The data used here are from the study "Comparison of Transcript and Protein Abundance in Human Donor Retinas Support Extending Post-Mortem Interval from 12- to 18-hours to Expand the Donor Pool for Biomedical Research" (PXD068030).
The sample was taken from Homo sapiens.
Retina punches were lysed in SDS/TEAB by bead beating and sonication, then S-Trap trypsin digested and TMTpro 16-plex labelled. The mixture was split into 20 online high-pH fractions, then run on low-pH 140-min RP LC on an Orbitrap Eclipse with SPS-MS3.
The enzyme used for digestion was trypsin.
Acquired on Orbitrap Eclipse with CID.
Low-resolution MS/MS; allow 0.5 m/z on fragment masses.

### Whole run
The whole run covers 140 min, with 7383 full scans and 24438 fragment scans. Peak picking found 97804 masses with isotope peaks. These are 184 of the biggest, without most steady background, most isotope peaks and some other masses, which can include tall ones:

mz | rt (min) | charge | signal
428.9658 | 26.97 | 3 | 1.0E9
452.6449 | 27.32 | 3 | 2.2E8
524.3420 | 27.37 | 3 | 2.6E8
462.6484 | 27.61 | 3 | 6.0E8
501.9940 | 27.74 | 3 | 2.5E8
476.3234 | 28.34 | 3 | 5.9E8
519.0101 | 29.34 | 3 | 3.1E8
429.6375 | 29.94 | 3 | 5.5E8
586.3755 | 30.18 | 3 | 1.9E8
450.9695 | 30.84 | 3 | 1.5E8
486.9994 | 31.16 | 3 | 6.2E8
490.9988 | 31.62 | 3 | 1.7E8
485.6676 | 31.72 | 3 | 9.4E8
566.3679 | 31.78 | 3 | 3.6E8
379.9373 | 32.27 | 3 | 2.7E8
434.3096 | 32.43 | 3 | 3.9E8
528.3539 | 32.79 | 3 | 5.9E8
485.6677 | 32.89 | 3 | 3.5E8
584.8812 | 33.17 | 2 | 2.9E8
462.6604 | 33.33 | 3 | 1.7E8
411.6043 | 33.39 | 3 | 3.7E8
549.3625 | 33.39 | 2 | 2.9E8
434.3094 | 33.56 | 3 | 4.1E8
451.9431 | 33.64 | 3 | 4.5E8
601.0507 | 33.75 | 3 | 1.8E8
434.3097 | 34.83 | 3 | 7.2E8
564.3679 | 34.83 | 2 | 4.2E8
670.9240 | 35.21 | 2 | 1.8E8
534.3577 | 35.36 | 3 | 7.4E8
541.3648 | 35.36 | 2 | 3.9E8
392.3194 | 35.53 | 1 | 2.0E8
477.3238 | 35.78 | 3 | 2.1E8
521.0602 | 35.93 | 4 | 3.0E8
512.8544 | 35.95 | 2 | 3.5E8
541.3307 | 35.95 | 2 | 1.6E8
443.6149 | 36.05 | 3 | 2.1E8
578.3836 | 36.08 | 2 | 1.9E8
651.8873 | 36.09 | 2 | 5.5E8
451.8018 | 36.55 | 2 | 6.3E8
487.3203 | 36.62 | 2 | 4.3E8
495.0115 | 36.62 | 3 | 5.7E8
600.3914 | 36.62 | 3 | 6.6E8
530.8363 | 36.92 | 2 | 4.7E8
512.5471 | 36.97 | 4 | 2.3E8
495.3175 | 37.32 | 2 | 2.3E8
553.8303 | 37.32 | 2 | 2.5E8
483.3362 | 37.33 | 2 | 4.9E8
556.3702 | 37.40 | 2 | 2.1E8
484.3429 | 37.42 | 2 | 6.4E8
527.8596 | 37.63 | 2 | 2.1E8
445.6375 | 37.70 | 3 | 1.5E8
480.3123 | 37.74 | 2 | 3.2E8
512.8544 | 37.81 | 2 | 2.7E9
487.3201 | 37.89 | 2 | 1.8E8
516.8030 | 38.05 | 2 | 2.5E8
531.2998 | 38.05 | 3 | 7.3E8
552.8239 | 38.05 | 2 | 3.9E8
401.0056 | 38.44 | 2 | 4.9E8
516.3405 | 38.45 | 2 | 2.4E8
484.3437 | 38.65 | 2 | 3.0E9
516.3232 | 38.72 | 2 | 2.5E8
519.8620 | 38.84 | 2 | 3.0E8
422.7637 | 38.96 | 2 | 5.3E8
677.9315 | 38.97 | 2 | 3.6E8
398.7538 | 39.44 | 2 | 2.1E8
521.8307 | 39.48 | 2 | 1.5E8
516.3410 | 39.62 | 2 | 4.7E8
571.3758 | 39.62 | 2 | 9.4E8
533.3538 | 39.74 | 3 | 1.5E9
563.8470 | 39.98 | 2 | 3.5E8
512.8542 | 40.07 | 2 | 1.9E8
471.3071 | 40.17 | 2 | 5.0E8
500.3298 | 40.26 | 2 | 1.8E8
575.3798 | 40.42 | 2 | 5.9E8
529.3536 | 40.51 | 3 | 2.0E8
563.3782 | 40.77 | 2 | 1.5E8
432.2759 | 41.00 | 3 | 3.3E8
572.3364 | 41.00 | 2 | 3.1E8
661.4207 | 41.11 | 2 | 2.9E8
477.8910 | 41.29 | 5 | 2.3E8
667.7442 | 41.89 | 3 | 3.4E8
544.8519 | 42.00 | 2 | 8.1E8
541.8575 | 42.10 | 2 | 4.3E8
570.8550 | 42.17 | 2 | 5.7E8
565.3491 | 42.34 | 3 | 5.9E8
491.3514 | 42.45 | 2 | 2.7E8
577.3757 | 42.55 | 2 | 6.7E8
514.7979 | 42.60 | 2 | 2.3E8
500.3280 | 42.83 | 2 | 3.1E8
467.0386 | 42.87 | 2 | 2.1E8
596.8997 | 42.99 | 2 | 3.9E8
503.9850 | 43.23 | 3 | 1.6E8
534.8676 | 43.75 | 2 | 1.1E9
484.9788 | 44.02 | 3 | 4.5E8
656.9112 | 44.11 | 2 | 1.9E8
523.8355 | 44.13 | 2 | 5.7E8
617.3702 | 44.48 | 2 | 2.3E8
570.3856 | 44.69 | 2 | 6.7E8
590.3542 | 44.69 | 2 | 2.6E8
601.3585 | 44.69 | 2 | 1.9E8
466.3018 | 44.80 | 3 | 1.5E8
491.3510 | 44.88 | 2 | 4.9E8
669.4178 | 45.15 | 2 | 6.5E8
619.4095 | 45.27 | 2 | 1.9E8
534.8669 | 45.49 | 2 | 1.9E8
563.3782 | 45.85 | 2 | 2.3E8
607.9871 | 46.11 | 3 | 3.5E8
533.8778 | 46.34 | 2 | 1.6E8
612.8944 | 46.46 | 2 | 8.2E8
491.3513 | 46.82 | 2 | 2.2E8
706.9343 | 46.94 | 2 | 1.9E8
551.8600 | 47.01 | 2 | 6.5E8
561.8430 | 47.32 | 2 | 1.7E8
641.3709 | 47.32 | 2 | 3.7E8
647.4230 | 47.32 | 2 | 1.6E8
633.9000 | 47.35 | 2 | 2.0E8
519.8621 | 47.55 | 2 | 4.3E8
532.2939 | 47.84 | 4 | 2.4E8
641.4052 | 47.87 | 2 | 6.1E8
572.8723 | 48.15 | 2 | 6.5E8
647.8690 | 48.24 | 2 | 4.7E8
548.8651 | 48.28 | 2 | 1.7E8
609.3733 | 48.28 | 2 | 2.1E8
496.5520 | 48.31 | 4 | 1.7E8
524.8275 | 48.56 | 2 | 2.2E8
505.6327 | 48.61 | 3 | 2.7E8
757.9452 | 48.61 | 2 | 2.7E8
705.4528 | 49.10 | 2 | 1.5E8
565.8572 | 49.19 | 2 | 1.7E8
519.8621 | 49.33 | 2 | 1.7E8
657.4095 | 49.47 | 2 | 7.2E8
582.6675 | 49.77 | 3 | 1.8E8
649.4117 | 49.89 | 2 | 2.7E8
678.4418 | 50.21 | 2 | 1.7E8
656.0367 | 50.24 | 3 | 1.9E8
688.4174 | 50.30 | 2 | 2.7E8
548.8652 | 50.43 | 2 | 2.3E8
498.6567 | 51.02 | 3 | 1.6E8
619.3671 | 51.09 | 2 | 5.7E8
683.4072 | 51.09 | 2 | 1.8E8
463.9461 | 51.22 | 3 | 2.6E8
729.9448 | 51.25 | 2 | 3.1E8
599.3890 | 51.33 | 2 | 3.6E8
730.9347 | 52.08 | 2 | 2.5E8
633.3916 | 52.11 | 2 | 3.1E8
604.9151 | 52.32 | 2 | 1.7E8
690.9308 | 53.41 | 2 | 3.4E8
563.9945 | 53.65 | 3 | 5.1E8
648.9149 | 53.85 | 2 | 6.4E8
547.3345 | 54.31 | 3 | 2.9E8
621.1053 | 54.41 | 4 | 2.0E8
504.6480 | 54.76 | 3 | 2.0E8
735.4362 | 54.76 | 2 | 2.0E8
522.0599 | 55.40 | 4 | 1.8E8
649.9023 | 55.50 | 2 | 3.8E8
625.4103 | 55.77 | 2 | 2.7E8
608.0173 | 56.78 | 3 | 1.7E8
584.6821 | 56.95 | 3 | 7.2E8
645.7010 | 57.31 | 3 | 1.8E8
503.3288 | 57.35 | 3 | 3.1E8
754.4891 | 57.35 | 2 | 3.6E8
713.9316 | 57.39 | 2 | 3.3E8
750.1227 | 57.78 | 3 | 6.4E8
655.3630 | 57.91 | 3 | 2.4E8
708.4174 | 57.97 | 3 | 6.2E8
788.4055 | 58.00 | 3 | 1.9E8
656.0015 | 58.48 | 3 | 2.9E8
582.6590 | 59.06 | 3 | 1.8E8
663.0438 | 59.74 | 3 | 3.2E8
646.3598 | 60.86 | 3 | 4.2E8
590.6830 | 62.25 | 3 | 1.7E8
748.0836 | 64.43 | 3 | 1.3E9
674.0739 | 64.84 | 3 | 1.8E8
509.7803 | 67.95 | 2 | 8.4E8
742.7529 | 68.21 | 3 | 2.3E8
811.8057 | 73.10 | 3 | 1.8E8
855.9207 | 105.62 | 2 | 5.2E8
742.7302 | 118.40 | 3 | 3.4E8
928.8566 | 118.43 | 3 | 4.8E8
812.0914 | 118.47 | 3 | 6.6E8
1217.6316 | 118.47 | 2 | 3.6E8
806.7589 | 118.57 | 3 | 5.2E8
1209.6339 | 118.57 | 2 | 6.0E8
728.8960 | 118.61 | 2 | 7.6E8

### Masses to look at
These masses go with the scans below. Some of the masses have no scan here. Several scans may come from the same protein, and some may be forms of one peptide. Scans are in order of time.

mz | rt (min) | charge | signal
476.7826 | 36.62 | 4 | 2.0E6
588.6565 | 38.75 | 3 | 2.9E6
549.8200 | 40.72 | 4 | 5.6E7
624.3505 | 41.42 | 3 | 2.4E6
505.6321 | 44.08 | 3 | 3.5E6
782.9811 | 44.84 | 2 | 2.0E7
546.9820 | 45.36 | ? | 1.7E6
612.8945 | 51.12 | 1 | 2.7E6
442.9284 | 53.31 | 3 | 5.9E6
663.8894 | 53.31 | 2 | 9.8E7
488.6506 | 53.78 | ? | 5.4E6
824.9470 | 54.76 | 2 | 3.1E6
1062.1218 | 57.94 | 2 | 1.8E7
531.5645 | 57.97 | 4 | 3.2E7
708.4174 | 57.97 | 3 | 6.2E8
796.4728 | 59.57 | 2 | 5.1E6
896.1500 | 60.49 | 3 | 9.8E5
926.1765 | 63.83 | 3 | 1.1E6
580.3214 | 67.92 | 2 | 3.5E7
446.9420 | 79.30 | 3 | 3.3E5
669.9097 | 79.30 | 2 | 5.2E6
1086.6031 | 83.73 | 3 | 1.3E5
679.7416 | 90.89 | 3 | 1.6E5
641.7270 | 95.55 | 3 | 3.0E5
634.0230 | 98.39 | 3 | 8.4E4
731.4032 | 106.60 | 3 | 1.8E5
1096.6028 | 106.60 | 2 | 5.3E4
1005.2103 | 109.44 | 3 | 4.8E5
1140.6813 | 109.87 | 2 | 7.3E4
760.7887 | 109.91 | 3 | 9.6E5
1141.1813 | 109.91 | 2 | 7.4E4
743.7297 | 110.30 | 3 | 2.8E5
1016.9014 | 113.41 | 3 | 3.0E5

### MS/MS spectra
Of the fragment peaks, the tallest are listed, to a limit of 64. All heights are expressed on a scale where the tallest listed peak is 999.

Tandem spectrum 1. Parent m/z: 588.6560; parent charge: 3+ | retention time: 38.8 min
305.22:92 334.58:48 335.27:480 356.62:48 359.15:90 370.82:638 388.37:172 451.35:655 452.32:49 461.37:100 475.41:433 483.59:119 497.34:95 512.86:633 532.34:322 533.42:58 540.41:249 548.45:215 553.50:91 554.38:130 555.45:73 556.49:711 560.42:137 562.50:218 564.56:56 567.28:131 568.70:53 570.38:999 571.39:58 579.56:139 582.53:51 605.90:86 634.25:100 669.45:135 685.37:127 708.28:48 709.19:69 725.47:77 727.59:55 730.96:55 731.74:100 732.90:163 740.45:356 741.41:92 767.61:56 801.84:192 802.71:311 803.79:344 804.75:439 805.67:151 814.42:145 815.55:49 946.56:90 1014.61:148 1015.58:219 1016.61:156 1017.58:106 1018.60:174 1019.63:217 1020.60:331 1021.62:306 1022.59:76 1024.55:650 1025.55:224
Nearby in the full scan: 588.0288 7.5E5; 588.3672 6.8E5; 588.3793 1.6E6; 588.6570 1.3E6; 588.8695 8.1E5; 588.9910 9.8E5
Ranked matches:
- [TMTpro]-VQHAPLEMGPQPR, probability 99%
Peak annotations:
497.34 y4
554.38 y5
685.37 y6
814.42 y7
1024.55 y9
512.86 y9^2+
548.45 y10^2+
532.34 b2
669.45 b3
335.27 b3^2+
740.45 b4
370.82 b4^2+
540.41 b7^2+
605.90 b8^2+
634.25 b9^2+
533.42 b2 iso1
741.41 b4 iso1
815.55 y7 iso1
1025.55 y9 iso1

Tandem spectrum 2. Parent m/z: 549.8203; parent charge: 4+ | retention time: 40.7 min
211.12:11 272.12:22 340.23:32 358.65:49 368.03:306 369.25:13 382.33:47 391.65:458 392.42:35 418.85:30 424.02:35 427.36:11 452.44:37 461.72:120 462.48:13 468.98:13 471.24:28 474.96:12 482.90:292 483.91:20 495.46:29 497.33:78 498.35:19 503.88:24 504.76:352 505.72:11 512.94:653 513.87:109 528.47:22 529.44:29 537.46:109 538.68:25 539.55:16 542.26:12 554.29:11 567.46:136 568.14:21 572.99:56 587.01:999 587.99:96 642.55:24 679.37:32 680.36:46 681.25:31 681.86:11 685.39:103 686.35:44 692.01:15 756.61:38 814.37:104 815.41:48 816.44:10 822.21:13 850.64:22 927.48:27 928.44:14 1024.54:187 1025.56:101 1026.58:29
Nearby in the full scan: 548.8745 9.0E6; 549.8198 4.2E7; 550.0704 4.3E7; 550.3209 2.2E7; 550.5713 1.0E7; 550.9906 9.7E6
Compared with scan 1, the neutral mass is about 432.31 Da heavier. The peaks in common include scan 1's y4, y6, y7, y9 and y9^2+. Shifted by that mass, divided by the ion's charge: that scan's b4^2+ to 587.01 (b5^2+ here), b7^2+ to 756.61 (b8^2+ here), b9^2+ to 850.64 (b10^2+ here).
Ranked matches:
- [TMTpro]-K[TMTpro]VQHAPLEMGPQPR, probability 99%
Peak annotations:
272.12 y2
497.33 y4
685.39 y6
814.37 y7
927.48 y8
1024.54 y9
512.94 y9^2+
418.85 b2^2+
482.90 b3^2+
587.01 b5^2+
461.72 b7^3+
756.61 b8^2+
504.76 b8^3+
850.64 b10^2+
567.46 b10^3+
382.33 y3-H2O
537.46 y5-NH3
498.35 y4 iso1
686.35 y6 iso1
815.41 y7 iso1
928.44 y8 iso1
1025.56 y9 iso1

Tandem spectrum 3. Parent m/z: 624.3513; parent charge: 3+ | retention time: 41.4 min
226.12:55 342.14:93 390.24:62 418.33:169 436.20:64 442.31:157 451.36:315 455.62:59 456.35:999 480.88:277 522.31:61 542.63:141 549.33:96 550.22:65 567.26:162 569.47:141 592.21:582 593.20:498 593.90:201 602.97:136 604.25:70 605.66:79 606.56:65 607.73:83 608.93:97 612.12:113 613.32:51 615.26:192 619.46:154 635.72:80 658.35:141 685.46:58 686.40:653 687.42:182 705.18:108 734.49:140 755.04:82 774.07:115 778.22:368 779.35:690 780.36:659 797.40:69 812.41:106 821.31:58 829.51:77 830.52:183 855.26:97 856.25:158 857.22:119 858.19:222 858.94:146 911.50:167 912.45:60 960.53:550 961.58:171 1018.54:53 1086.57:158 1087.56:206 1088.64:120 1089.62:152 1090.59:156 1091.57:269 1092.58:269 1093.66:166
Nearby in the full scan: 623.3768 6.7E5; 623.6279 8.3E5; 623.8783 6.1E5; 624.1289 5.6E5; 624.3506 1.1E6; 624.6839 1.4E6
Ranked matches:
- [TMTpro]-LMHPQPEDPAK[TMTpro], probability 99%
Peak annotations:
451.36 y1
226.12 y1^2+
522.31 y2
619.46 y3
734.49 y4
960.53 y6
480.88 y6^2+
418.33 b1
549.33 b2
686.40 b3
911.50 b5
456.35 b5^2+
569.47 b7^2+
390.24 a1
658.35 a3
687.42 b3 iso1
912.45 b5 iso1
961.58 y6 iso1

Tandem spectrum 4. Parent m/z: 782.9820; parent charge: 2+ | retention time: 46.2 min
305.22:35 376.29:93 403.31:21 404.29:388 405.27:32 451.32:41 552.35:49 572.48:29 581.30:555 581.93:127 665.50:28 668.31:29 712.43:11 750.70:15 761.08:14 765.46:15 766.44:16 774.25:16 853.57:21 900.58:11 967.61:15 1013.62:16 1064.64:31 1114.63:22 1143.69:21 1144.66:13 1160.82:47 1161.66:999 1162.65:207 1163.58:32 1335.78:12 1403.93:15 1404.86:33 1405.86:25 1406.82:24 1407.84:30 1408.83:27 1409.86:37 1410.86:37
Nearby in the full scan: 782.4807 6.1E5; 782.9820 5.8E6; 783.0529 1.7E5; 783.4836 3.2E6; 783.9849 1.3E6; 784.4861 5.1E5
Ranked matches:
- [TMTpro]-VPPNSTLTK[TMTpro], probability 99%
Peak annotations:
451.32 y1
552.35 y2
665.50 y3
853.57 y5
967.61 y6
1064.64 y7
1161.66 y8
581.30 y8^2+
404.29 b1
712.43 b4
900.58 b6
1013.62 b7
1114.63 b8
1143.69 y8-H2O
572.48 y8-H2O^2+
376.29 a1
405.27 b1 iso1
1162.65 y8 iso1

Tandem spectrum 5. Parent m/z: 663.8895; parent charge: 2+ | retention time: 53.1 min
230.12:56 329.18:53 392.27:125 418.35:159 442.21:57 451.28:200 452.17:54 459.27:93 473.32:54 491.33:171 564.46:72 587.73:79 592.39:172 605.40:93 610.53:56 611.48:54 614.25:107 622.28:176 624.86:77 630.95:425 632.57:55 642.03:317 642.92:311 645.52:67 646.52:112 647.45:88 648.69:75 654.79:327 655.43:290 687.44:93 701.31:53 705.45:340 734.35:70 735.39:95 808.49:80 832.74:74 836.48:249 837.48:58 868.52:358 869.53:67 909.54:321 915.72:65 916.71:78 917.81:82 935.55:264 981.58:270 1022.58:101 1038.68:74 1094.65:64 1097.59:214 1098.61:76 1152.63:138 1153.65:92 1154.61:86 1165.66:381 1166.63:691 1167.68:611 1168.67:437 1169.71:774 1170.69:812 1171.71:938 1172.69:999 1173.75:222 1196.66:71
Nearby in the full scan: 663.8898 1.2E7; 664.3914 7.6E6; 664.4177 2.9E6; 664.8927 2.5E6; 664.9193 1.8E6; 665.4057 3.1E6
Ranked matches:
- [TMTpro]-SVTIYLGNR, probability 99%
Peak annotations:
459.27 y4
230.12 y4^2+
622.28 y5
735.39 y6
836.48 y7
935.55 y8
392.27 b1
491.33 b2
592.39 b3
705.45 b4
868.52 b5
981.58 b6
1038.68 b7
1152.63 b8
329.18 y3-NH3
442.21 y4-NH3
605.40 y5-NH3
473.32 b2-H2O
687.44 b4-H2O
564.46 a3
654.79 parent-H2O^2+
837.48 y7 iso1
869.53 b5 iso1
1153.65 b8 iso1

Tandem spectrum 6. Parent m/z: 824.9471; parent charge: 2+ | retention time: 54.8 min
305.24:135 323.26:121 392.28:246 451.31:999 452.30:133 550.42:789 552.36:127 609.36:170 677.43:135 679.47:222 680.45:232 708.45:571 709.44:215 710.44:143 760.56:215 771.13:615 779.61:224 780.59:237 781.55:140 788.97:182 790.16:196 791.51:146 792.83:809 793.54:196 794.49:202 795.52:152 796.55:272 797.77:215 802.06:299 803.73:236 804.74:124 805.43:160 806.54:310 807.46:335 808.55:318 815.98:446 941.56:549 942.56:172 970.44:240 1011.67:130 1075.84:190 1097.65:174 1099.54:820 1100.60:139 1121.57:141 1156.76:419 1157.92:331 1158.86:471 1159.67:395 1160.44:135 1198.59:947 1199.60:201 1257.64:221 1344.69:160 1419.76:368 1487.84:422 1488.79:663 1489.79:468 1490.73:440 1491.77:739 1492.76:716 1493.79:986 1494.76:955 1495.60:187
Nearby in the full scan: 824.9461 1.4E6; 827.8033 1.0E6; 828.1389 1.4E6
Ranked matches:
- [TMTpro]-SC[Carbamidomethyl]GVDFEVK[TMTpro], probability 99%
Peak annotations:
451.31 y1
550.42 y2
679.47 y3
941.56 y5
1097.65 y7
1257.64 y8
392.28 b1
552.36 b2
609.36 b3
708.45 b4
970.44 b6
1099.54 b7
1198.59 b8
805.43 b5-H2O
815.98 parent-H2O^2+
452.30 y1 iso1
709.44 b4 iso1
942.56 y5 iso1
1100.60 b7 iso1
1199.60 b8 iso1

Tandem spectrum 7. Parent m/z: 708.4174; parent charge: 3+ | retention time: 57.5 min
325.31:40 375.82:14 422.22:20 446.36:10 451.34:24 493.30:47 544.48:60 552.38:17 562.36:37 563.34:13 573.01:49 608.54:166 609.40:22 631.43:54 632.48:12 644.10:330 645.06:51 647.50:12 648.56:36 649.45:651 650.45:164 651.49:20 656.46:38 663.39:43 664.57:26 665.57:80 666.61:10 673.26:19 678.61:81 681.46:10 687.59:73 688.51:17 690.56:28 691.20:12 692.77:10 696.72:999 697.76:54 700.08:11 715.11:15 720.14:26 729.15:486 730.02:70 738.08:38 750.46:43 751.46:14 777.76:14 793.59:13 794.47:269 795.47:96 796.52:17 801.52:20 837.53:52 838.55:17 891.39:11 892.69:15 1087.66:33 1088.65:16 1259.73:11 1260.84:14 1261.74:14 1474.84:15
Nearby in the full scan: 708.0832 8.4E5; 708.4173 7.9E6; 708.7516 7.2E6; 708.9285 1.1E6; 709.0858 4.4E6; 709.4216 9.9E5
Ranked matches:
- [TMTpro]-VQVYPPVGAASTPTK[TMTpro], probability 99%
Peak annotations:
451.34 y1
649.45 y3
325.31 y3^2+
750.46 y4
837.53 y5
665.57 y11^2+
794.47 b4
1087.66 b7
544.48 b7^2+
573.01 b8^2+
608.54 b9^2+
644.10 b10^2+
687.59 b11^2+
656.46 y11-H2O^2+
678.61 b11-H2O^2+
729.15 b12-H2O^2+
650.45 y3 iso1
751.46 y4 iso1
795.47 b4 iso1
838.55 y5 iso1
1088.65 b7 iso1

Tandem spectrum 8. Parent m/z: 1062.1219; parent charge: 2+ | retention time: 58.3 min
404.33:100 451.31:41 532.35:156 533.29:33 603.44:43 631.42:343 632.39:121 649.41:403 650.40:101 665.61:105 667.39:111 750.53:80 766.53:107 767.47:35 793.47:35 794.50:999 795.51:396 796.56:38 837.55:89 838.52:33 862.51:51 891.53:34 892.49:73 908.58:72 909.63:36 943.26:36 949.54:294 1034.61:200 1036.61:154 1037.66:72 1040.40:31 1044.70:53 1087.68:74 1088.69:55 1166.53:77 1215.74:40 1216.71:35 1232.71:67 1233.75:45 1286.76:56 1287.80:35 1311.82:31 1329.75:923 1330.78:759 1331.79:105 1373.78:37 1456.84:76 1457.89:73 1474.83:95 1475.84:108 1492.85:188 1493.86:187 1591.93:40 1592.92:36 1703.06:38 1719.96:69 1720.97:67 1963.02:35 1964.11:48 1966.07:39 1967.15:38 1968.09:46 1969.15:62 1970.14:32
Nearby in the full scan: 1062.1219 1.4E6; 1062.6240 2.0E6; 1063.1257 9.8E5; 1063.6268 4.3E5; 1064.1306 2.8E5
The same neutral mass as scan 7, in a different charge state. Shared peaks include scan 7's b4, b7, y1, y3, y4, y5 and y11^2+.
Ranked matches:
- [TMTpro]-VQVYPPVGAASTPTK[TMTpro], probability 99%
Peak annotations:
451.31 y1
649.41 y3
750.53 y4
837.55 y5
908.58 y6
1036.61 y8
1232.71 y10
1329.75 y11
665.61 y11^2+
1492.85 y12
1591.93 y13
1719.96 y14
404.33 b1
532.35 b2
631.42 b3
794.50 b4
1087.68 b7
1286.76 b10
1373.78 b11
1474.83 b12
1311.82 y11-H2O
1475.84 y12-NH3
1703.06 y14-NH3
1456.84 b12-H2O
603.44 a3
766.53 a4
533.29 b2 iso1
650.40 y3 iso1
795.51 b4 iso1
838.52 y5 iso1
909.63 y6 iso1
1037.66 y8 iso1
1088.69 b7 iso1
1233.75 y10 iso1
1287.80 b10 iso1
1330.78 y11 iso1
1493.86 y12 iso1
1592.92 y13 iso1
1720.97 y14 iso1

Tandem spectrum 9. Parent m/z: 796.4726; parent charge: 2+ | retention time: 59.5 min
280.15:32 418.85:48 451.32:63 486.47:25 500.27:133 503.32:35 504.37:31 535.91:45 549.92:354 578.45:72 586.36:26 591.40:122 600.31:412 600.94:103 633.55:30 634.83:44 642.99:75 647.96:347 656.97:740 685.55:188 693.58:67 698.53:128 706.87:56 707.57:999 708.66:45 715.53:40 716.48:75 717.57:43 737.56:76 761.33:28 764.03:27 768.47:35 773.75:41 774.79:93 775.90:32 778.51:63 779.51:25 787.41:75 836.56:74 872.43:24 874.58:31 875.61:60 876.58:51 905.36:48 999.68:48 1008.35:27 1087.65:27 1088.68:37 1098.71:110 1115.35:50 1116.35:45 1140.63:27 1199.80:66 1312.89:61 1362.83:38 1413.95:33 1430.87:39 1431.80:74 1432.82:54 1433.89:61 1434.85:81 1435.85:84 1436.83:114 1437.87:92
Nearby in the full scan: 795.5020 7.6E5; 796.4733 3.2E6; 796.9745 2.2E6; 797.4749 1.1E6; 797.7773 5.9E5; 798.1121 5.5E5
Ranked matches:
- [TMTpro]-K[TMTpro]VYVTLTC[Carbamidomethyl], probability 99%
Peak annotations:
280.15 y2
737.56 b1
836.56 b2
999.68 b3
1098.71 b4
549.92 b4^2+
1199.80 b5
600.31 b5^2+
1312.89 b6
656.97 b6^2+
1413.95 b7
707.57 b7^2+
591.40 b5-H2O^2+
647.96 b6-H2O^2+
698.53 b7-H2O^2+

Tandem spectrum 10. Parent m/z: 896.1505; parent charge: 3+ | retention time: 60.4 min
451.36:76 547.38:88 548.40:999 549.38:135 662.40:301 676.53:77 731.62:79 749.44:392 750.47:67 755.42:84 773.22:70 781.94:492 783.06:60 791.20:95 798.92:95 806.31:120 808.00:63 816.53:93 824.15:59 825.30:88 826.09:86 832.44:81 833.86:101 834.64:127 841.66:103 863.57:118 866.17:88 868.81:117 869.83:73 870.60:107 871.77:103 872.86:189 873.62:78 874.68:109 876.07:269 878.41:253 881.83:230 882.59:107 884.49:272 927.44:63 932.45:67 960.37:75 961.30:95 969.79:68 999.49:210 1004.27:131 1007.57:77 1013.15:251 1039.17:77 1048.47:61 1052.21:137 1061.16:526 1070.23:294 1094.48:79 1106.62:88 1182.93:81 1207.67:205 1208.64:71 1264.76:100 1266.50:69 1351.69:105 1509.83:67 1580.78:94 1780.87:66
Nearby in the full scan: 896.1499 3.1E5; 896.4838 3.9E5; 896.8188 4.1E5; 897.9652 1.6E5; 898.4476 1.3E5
Ranked matches:
- [TMTpro]-EQLMNSSLGSGTASLR[Deamidated]SNPK[TMTpro], probability 90%
Peak annotations:
451.36 y1
548.40 y2
662.40 y3
749.44 y4
1106.62 y7
806.31 b4
1007.57 b6
1094.48 b7
1207.67 b8
1264.76 b9
1351.69 b10
676.53 b10^2+
1509.83 b12
755.42 b12^2+
1580.78 b13
791.20 b13^2+
834.64 b14^2+
1780.87 b15
969.79 b16^2+
1013.15 b17^2+
1070.23 b18^2+
781.94 b13-H2O^2+
1061.16 b18-H2O^2+
549.38 y2 iso1
750.47 y4 iso1
1208.64 b8 iso1

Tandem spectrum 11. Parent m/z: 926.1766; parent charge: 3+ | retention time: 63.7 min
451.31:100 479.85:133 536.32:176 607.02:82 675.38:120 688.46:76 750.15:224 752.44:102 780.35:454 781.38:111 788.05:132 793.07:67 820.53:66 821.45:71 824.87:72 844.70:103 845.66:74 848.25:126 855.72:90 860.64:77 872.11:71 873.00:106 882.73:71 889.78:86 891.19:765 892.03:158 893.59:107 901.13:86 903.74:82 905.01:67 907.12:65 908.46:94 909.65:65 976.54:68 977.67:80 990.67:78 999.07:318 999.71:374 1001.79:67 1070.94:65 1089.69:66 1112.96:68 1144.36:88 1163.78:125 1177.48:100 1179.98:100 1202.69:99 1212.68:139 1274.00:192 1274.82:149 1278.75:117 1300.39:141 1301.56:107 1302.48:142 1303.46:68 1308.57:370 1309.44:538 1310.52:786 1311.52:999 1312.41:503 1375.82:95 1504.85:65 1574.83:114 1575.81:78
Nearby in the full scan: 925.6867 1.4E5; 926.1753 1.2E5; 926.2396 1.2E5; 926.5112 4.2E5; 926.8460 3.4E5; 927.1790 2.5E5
Ranked matches:
- [TMTpro]-NAGQTVTIIAQYK[TMTpro]PEEYSR, probability 99%
Peak annotations:
780.35 y6
1212.68 y7
607.02 y7^2+
1375.82 y8
688.46 y8^2+
752.44 y9^2+
1574.83 y10
788.05 y10^2+
844.70 y11^2+
901.13 y12^2+
1144.36 y17^2+
1179.98 y18^2+
675.38 b4
976.54 b7
1089.69 b8
1202.69 b9
999.07 b13^2+
781.38 y6 iso1
1575.81 y10 iso1

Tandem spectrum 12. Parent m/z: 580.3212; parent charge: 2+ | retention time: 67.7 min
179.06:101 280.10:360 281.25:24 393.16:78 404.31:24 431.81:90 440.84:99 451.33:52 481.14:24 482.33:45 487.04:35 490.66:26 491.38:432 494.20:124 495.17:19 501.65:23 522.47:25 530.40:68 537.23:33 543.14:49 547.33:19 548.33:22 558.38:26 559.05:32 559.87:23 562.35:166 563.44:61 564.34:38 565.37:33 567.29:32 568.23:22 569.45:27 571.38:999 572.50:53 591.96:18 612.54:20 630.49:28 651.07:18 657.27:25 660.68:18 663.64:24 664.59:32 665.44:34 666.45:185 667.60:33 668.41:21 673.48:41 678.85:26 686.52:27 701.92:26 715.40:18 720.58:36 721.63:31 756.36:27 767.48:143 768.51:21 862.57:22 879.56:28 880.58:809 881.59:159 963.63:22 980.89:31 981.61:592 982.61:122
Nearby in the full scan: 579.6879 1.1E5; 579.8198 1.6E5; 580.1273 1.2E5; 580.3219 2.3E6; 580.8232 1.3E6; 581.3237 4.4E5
Relative to scan 9, this peptide measures about 432.30 Da lighter. Shared peaks include that scan's y2. Moved by the same mass: that scan's b2 to 404.31 (b1 here), b3 to 567.29 (b2 here), b4 to 666.45 (b3 here), b5 to 767.48 (b4 here), b6 to 880.58 (b5 here).
Ranked matches:
- [TMTpro]-VYVTLTC[Carbamidomethyl], probability 99%
Peak annotations:
179.06 y1
280.10 y2
393.16 y3
494.20 y4
756.36 y6
404.31 b1
567.29 b2
666.45 b3
767.48 b4
880.58 b5
981.61 b6
862.57 b5-H2O
963.63 b6-H2O
571.38 parent-H2O^2+
495.17 y4 iso1
667.60 b3 iso1
768.51 b4 iso1
881.59 b5 iso1
982.61 b6 iso1

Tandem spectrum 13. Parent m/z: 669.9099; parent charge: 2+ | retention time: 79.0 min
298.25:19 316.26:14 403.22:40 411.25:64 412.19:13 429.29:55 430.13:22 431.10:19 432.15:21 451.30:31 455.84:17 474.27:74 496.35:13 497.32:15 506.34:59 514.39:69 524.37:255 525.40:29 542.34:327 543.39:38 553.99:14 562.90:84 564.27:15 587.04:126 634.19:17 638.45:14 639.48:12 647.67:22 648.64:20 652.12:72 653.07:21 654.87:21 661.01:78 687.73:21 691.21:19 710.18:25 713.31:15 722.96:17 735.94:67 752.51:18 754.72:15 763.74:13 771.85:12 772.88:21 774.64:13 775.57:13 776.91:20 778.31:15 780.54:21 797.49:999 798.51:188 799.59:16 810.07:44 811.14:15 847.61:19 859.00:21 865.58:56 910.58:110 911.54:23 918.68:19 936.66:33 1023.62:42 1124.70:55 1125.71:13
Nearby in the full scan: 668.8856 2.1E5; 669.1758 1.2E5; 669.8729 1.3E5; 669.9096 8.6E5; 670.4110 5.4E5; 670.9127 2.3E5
Ranked matches:
- TLTLLPLLANNR, probability 99%
Peak annotations:
403.22 y3
474.27 y4
797.49 y7
910.58 y8
1023.62 y9
1124.70 y10
562.90 y10^2+
429.29 b4
542.34 b5
865.58 b8
936.66 b9
780.54 y7-NH3
411.25 b4-H2O
524.37 b5-H2O
514.39 a5
661.01 parent-H2O^2+
412.19 b4-H2O iso1
430.13 b4 iso1
525.40 b5-H2O iso1
543.39 b5 iso1
798.51 y7 iso1
911.54 y8 iso1
1125.71 y10 iso1

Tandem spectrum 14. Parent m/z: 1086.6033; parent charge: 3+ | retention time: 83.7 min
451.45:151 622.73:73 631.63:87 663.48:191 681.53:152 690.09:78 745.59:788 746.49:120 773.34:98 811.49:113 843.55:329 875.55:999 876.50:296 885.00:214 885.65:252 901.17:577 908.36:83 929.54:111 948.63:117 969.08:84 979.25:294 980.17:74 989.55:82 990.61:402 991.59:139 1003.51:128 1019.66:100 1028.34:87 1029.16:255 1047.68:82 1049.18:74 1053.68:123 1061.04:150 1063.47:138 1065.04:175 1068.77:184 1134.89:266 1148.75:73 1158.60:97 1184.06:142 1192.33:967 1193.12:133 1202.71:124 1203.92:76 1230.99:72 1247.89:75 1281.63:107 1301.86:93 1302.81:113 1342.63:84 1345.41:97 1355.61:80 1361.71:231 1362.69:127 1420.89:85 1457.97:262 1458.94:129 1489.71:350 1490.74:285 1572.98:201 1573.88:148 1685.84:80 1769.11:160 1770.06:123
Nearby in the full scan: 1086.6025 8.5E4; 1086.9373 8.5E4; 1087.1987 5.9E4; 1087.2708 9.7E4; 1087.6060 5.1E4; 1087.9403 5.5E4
Ranked matches:
- [TMTpro]-DYIDHVSQVQPVDGVVLVDPDLVK[TMTpro], probability 99%
Peak annotations:
451.45 y1
663.48 y3
875.55 y5
990.61 y6
1202.71 y8
1301.86 y9
1457.97 y11
1572.98 y12
1769.11 y14
885.00 y14^2+
1281.63 y21^2+
811.49 b4
948.63 b5
1047.68 b6
1361.71 b9
681.53 b9^2+
1489.71 b10
745.59 b10^2+
1685.84 b12
843.55 b12^2+
901.17 b13^2+
929.54 b14^2+
979.25 b15^2+
1134.89 b18^2+
1192.33 b19^2+
1053.68 y17-H2O^2+
1019.66 b16-H2O^2+ or a6
876.50 y5 iso1
991.59 y6 iso1
1362.69 b9 iso1
1458.94 y11 iso1
1490.74 b10 iso1
1573.88 y12 iso1
1770.06 y14 iso1

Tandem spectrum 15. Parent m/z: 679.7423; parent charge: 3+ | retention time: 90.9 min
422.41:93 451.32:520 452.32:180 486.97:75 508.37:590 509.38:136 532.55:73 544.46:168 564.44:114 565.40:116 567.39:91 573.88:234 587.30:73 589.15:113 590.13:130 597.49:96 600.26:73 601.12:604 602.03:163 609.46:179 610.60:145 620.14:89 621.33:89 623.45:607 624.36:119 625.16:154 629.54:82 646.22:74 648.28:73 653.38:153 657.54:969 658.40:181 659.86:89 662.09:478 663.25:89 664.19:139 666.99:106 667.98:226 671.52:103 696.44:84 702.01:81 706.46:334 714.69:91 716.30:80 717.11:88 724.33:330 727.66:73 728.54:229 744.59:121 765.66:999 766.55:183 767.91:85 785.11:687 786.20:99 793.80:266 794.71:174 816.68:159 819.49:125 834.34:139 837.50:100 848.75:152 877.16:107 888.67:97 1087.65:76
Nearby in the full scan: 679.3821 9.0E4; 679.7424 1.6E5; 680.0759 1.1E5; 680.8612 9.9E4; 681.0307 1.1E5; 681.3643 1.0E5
Ranked matches:
- [TMTpro]-NVLIVEDIIDTGK[TMTpro], probability 99%
Peak annotations:
451.32 y1
508.37 y2
609.46 y3
724.33 y4
837.50 y5
744.59 b4
486.97 b6^2+
1087.65 b7
544.46 b7^2+
601.12 b8^2+
657.54 b9^2+
765.66 b11^2+
819.49 y5-H2O
727.66 b4-NH3
648.28 b9-H2O^2+
785.11 b12-H2O^2+
452.32 y1 iso1
509.38 y2 iso1

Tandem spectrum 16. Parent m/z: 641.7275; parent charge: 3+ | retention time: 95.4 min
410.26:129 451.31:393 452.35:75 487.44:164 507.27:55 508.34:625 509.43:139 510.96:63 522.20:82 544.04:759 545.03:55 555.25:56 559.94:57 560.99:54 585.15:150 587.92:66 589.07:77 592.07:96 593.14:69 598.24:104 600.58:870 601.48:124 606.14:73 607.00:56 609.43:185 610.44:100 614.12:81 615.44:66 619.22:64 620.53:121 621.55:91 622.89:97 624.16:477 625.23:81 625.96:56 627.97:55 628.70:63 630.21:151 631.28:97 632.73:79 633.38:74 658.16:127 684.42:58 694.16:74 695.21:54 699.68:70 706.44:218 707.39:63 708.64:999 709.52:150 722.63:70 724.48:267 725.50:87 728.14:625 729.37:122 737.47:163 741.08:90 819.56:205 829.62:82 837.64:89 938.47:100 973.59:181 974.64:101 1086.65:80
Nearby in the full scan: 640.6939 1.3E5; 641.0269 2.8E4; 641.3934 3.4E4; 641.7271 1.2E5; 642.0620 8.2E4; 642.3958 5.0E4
Compared with scan 15, the neutral mass is about 114.04 Da lighter. Recurring here: that scan's y1, y2, y3, y4 and y5. Moved by the same mass, divided by the ion's charge: scan 15's b7 to 973.59 (b6 here), b7^2+ to 487.44 (b6^2+ here), b8^2+ to 544.04 (b7^2+ here), b9^2+ to 600.58 (b8^2+ here), b11^2+ to 708.64 (b10^2+ here).
Ranked matches:
- [TMTpro]-VLIVEDIIDTGK[TMTpro], probability 99%
Peak annotations:
451.31 y1
508.34 y2
609.43 y3
724.48 y4
837.64 y5
973.59 b6
487.44 b6^2+
1086.65 b7
544.04 b7^2+
600.58 b8^2+
658.16 b9^2+
708.64 b10^2+
706.44 y4-H2O
728.14 b11-H2O^2+
452.35 y1 iso1
509.43 y2 iso1
725.50 y4 iso1
974.64 b6 iso1

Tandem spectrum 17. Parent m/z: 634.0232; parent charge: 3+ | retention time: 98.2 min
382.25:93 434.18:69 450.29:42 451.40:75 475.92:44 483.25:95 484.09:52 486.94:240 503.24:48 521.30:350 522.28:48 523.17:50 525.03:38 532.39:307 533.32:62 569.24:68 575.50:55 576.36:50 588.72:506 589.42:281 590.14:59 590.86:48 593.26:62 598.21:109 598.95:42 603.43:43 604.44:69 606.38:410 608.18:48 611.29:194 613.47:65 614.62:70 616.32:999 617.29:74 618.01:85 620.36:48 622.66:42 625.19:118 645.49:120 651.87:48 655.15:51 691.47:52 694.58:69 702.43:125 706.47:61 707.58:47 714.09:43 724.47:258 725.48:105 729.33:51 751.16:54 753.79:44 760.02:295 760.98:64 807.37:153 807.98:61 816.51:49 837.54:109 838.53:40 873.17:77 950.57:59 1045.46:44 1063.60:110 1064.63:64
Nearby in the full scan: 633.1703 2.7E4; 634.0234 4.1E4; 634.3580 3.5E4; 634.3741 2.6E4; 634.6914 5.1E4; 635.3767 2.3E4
Ranked matches:
- [TMTpro]-QLEDC[Carbamidomethyl]LILQTLLH, probability 90%
Peak annotations:
382.25 y3
483.25 y4
611.29 y5
724.47 y6
837.54 y7
613.47 y10^2+
1063.60 b6
532.39 b6^2+
588.72 b7^2+
645.49 b8^2+
760.02 b10^2+
816.51 b11^2+
807.37 b11-H2O^2+
725.48 y6 iso1
838.53 y7 iso1
1064.63 b6 iso1

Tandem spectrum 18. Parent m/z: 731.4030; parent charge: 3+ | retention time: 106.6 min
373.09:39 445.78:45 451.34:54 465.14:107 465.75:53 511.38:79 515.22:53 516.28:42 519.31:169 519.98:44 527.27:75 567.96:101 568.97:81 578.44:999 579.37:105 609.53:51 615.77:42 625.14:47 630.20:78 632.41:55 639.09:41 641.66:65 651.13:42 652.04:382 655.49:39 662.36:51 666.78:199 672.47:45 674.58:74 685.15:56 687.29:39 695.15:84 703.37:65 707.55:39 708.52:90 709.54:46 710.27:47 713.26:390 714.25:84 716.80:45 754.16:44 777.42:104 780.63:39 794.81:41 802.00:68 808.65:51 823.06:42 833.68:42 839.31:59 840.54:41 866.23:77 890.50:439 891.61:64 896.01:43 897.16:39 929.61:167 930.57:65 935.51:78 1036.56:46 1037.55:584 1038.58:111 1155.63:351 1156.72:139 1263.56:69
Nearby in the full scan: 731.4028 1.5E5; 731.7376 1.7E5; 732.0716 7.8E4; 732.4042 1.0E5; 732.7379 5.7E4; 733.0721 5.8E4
Ranked matches:
- [TMTpro]-EDLDIFPEPVAFLNLR, probability 90%
Peak annotations:
929.61 y8
465.14 y8^2+
1155.63 y10
578.44 y10^2+
652.04 y11^2+
708.52 y12^2+
777.42 b4
890.50 b5
1037.55 b6
519.31 b6^2+
567.96 b7^2+
632.41 b8^2+
896.01 b13^2+
891.61 b5 iso1
930.57 y8 iso1
1038.58 b6 iso1
1156.72 y10 iso1

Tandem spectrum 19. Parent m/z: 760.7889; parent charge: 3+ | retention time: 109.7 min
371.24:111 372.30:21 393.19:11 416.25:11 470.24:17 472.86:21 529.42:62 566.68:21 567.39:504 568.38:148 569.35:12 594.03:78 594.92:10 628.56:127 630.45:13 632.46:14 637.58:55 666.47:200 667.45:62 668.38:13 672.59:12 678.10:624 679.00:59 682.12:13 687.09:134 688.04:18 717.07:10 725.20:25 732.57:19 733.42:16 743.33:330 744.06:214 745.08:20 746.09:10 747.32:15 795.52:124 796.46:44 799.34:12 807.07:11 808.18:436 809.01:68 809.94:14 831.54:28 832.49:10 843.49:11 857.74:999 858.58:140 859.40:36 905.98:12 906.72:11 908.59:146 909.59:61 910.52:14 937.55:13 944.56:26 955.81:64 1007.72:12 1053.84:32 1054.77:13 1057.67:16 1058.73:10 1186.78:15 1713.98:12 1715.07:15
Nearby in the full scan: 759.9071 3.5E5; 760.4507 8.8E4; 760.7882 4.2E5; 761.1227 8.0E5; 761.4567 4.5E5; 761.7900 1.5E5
Ranked matches:
- [TMTpro]-LNEAVLLESVLEVPVPVR, probability 99%
Peak annotations:
371.24 y3
567.39 y5
666.47 y6
795.52 y7
908.59 y8
831.54 b5
944.56 b6
472.86 b6^2+
529.42 b7^2+
594.03 b8^2+
637.58 b9^2+
687.09 b10^2+
743.33 b11^2+
808.18 b12^2+
1713.98 b13
857.74 b13^2+
955.81 b15^2+
1053.84 b17^2+
628.56 b9-H2O^2+
678.10 b10-H2O^2+
372.30 y3 iso1
568.38 y5 iso1
667.45 y6 iso1
796.46 y7 iso1
832.49 b5 iso1
909.59 y8 iso1
1715.07 b13 iso1

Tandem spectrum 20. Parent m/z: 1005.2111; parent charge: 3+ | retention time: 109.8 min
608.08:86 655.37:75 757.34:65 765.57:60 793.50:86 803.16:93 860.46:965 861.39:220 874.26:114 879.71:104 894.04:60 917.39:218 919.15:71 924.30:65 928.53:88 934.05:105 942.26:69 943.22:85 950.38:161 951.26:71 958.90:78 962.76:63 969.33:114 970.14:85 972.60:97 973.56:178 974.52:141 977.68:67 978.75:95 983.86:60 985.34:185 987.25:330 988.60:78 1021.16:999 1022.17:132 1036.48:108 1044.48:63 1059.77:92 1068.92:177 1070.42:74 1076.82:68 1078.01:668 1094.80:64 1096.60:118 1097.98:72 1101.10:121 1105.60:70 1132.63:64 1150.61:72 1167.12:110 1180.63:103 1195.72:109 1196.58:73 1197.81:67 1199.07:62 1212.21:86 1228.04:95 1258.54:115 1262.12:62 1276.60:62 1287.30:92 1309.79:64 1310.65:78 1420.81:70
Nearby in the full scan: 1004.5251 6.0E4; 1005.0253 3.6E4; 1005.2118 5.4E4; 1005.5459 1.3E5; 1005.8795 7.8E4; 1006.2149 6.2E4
Ranked matches:
- [TMTpro]-PSGPALSGLLSLEAEENALPGFAEALR, probability 90%
Peak annotations:
860.46 y8
973.56 y9
1044.48 y10
1150.61 y22^2+
928.53 b16^2+
1021.16 b18^2+
1078.01 b19^2+
1228.04 b22^2+
861.39 y8 iso1
974.52 y9 iso1

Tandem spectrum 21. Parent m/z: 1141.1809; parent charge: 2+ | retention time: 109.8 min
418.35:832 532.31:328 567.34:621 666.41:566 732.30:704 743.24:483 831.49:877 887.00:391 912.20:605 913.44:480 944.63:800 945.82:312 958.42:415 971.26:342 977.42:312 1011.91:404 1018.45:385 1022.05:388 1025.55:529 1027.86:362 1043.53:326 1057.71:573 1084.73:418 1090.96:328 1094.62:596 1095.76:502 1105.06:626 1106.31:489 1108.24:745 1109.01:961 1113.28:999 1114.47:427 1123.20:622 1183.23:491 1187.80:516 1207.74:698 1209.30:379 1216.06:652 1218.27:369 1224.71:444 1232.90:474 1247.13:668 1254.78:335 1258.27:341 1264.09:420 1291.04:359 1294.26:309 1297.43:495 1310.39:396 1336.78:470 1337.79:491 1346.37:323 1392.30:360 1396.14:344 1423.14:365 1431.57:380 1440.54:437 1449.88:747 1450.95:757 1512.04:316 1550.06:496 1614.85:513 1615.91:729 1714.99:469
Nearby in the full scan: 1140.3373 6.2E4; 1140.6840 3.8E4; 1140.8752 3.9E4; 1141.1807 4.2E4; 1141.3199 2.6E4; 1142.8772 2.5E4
Ranked matches:
- [TMTpro]-LNEAVLLESVLEVPVPVR via the M+1 peak, probability 99%
Peak annotations:
567.34 y5
666.41 y6
1094.62 y10
1336.78 y12
1449.88 y13
418.35 b1
532.31 b2
732.30 b4
831.49 b5
944.63 b6
1057.71 b7
1614.85 b12
945.82 b6 iso1
1095.76 y10 iso1
1337.79 y12 iso1
1450.95 y13 iso1

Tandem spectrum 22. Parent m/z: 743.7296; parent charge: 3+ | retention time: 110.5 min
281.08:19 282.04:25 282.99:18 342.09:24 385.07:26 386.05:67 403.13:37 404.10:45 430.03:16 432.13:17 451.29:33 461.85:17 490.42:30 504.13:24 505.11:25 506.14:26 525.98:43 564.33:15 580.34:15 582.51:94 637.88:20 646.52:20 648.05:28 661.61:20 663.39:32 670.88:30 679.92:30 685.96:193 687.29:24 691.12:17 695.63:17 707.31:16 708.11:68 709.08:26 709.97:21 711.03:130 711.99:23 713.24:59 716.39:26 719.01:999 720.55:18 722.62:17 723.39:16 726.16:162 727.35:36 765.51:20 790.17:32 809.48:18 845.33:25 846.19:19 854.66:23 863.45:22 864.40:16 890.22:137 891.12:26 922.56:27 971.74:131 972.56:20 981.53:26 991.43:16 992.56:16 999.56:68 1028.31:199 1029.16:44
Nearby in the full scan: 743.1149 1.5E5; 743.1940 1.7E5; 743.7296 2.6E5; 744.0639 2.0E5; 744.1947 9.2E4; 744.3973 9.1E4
Ranked matches:
- [TMTpro]-FQSAAIGALQEASEAYLVG, probability 60%
Peak annotations:
451.29 y4
922.56 b6
582.51 b9^2+
711.03 b11^2+
890.22 b15^2+
971.74 b16^2+
1028.31 b17^2+
719.01 b18^3+

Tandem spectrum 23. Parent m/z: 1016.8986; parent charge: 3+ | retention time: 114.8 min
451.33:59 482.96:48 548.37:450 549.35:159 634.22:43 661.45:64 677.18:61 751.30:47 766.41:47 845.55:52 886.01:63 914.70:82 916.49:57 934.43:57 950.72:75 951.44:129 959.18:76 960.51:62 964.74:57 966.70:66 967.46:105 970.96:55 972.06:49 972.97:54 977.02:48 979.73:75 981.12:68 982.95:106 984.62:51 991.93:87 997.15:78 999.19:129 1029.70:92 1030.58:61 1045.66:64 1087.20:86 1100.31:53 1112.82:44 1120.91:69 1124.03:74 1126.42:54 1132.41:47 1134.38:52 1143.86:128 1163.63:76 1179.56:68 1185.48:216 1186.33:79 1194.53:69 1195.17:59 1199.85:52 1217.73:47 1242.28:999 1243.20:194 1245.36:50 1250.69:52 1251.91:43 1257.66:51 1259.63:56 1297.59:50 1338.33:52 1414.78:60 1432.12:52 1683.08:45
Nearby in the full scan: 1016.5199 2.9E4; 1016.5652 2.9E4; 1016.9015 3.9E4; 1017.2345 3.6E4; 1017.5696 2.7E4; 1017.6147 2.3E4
Ranked matches:
- [TMTpro]-NLEALALDLM[Oxidation]EPEQAVDLTLPK[TMTpro] via the M+1 peak, probability 45%
Peak annotations:
451.33 y1
548.37 y2
845.55 b5
916.49 b6
1257.66 b9
1087.20 b17^2+
1143.86 b18^2+
1029.70 b7 or b16^2+
549.35 y2 iso1

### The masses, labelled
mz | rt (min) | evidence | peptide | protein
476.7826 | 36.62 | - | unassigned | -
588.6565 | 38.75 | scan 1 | [TMTpro]-VQHAPLEMGPQPR | SAG
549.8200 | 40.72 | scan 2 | [TMTpro]-K[TMTpro]VQHAPLEMGPQPR | SAG
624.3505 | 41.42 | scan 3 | [TMTpro]-LMHPQPEDPAK[TMTpro] | SAG
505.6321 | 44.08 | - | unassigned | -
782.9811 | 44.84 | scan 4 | [TMTpro]-VPPNSTLTK[TMTpro] | SAG
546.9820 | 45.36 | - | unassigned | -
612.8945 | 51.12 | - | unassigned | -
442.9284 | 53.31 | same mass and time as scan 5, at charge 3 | [TMTpro]-SVTIYLGNR | SAG
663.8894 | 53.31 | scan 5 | [TMTpro]-SVTIYLGNR | SAG
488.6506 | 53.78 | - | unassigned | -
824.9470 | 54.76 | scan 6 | [TMTpro]-SC[Carbamidomethyl]GVDFEVK[TMTpro] | SAG
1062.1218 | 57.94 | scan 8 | [TMTpro]-VQVYPPVGAASTPTK[TMTpro] | SAG
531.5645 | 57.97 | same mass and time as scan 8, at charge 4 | [TMTpro]-VQVYPPVGAASTPTK[TMTpro] | SAG
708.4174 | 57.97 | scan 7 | [TMTpro]-VQVYPPVGAASTPTK[TMTpro] | SAG
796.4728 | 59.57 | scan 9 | [TMTpro]-K[TMTpro]VYVTLTC[Carbamidomethyl] | SAG
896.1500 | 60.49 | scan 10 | [TMTpro]-EQLMNSSLGSGTASLR[Deamidated]SNPK[TMTpro] | DLG4
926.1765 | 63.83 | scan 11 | [TMTpro]-NAGQTVTIIAQYK[TMTpro]PEEYSR | DLG4
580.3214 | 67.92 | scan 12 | [TMTpro]-VYVTLTC[Carbamidomethyl] | SAG (or a close relative)
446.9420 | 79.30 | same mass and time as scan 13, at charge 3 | TLTLLPLLANNR | SAG
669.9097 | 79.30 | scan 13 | TLTLLPLLANNR | SAG
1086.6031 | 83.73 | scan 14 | [TMTpro]-DYIDHVSQVQPVDGVVLVDPDLVK[TMTpro] | SAG
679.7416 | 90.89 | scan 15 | [TMTpro]-NVLIVEDIIDTGK[TMTpro] | HPRT1
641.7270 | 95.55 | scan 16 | [TMTpro]-VLIVEDIIDTGK[TMTpro] | HPRT1
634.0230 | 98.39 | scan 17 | [TMTpro]-QLEDC[Carbamidomethyl]LILQTLLH | RAB3GAP2
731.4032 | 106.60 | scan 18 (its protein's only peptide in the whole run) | [TMTpro]-EDLDIFPEPVAFLNLR | URGCP (rests on one peptide)
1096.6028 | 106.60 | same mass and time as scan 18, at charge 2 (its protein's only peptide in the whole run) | [TMTpro]-EDLDIFPEPVAFLNLR | URGCP (rests on one peptide)
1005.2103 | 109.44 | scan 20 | [TMTpro]-PSGPALSGLLSLEAEENALPGFAEALR | PPCS
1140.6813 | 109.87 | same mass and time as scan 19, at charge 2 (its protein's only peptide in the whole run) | [TMTpro]-LNEAVLLESVLEVPVPVR | SLC4A3 (rests on one peptide)
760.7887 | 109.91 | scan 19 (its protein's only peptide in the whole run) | [TMTpro]-LNEAVLLESVLEVPVPVR | SLC4A3 (rests on one peptide)
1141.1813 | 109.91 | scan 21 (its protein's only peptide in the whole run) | [TMTpro]-LNEAVLLESVLEVPVPVR via the M+1 peak | SLC4A3 (rests on one peptide)
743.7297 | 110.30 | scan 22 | [TMTpro]-FQSAAIGALQEASEAYLVG (uncertain) | H3-3A, if the peptide is right
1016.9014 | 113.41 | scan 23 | [TMTpro]-NLEALALDLM[Oxidation]EPEQAVDLTLPK[TMTpro] via the M+1 peak (only a guess) | XRCC6, if the peptide is right

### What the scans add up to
- Scans 1, 2, 3, 4, 5, 6, 7, 8, 9, 12, 13 and 14: 11 peptides of S-arrestin (SAG, P10523). These scans cover residues 25-57, 60-67, 92-106, 146-154, 180-193, 272-292 and 359-369 of its 405 residues. 1 of the peptides could also come from a close relative.
- Scans 10 and 11: 2 peptides of Disks large homolog 4 (DLG4, P78352). These scans cover residues 381-399 and 409-428 of its 724 residues.
- Scans 15 and 16: 2 peptides of Hypoxanthine-guanine phosphoribosyltransferase (HPRT1, P00492). These scans cover residues 129-141 of its 218 residues.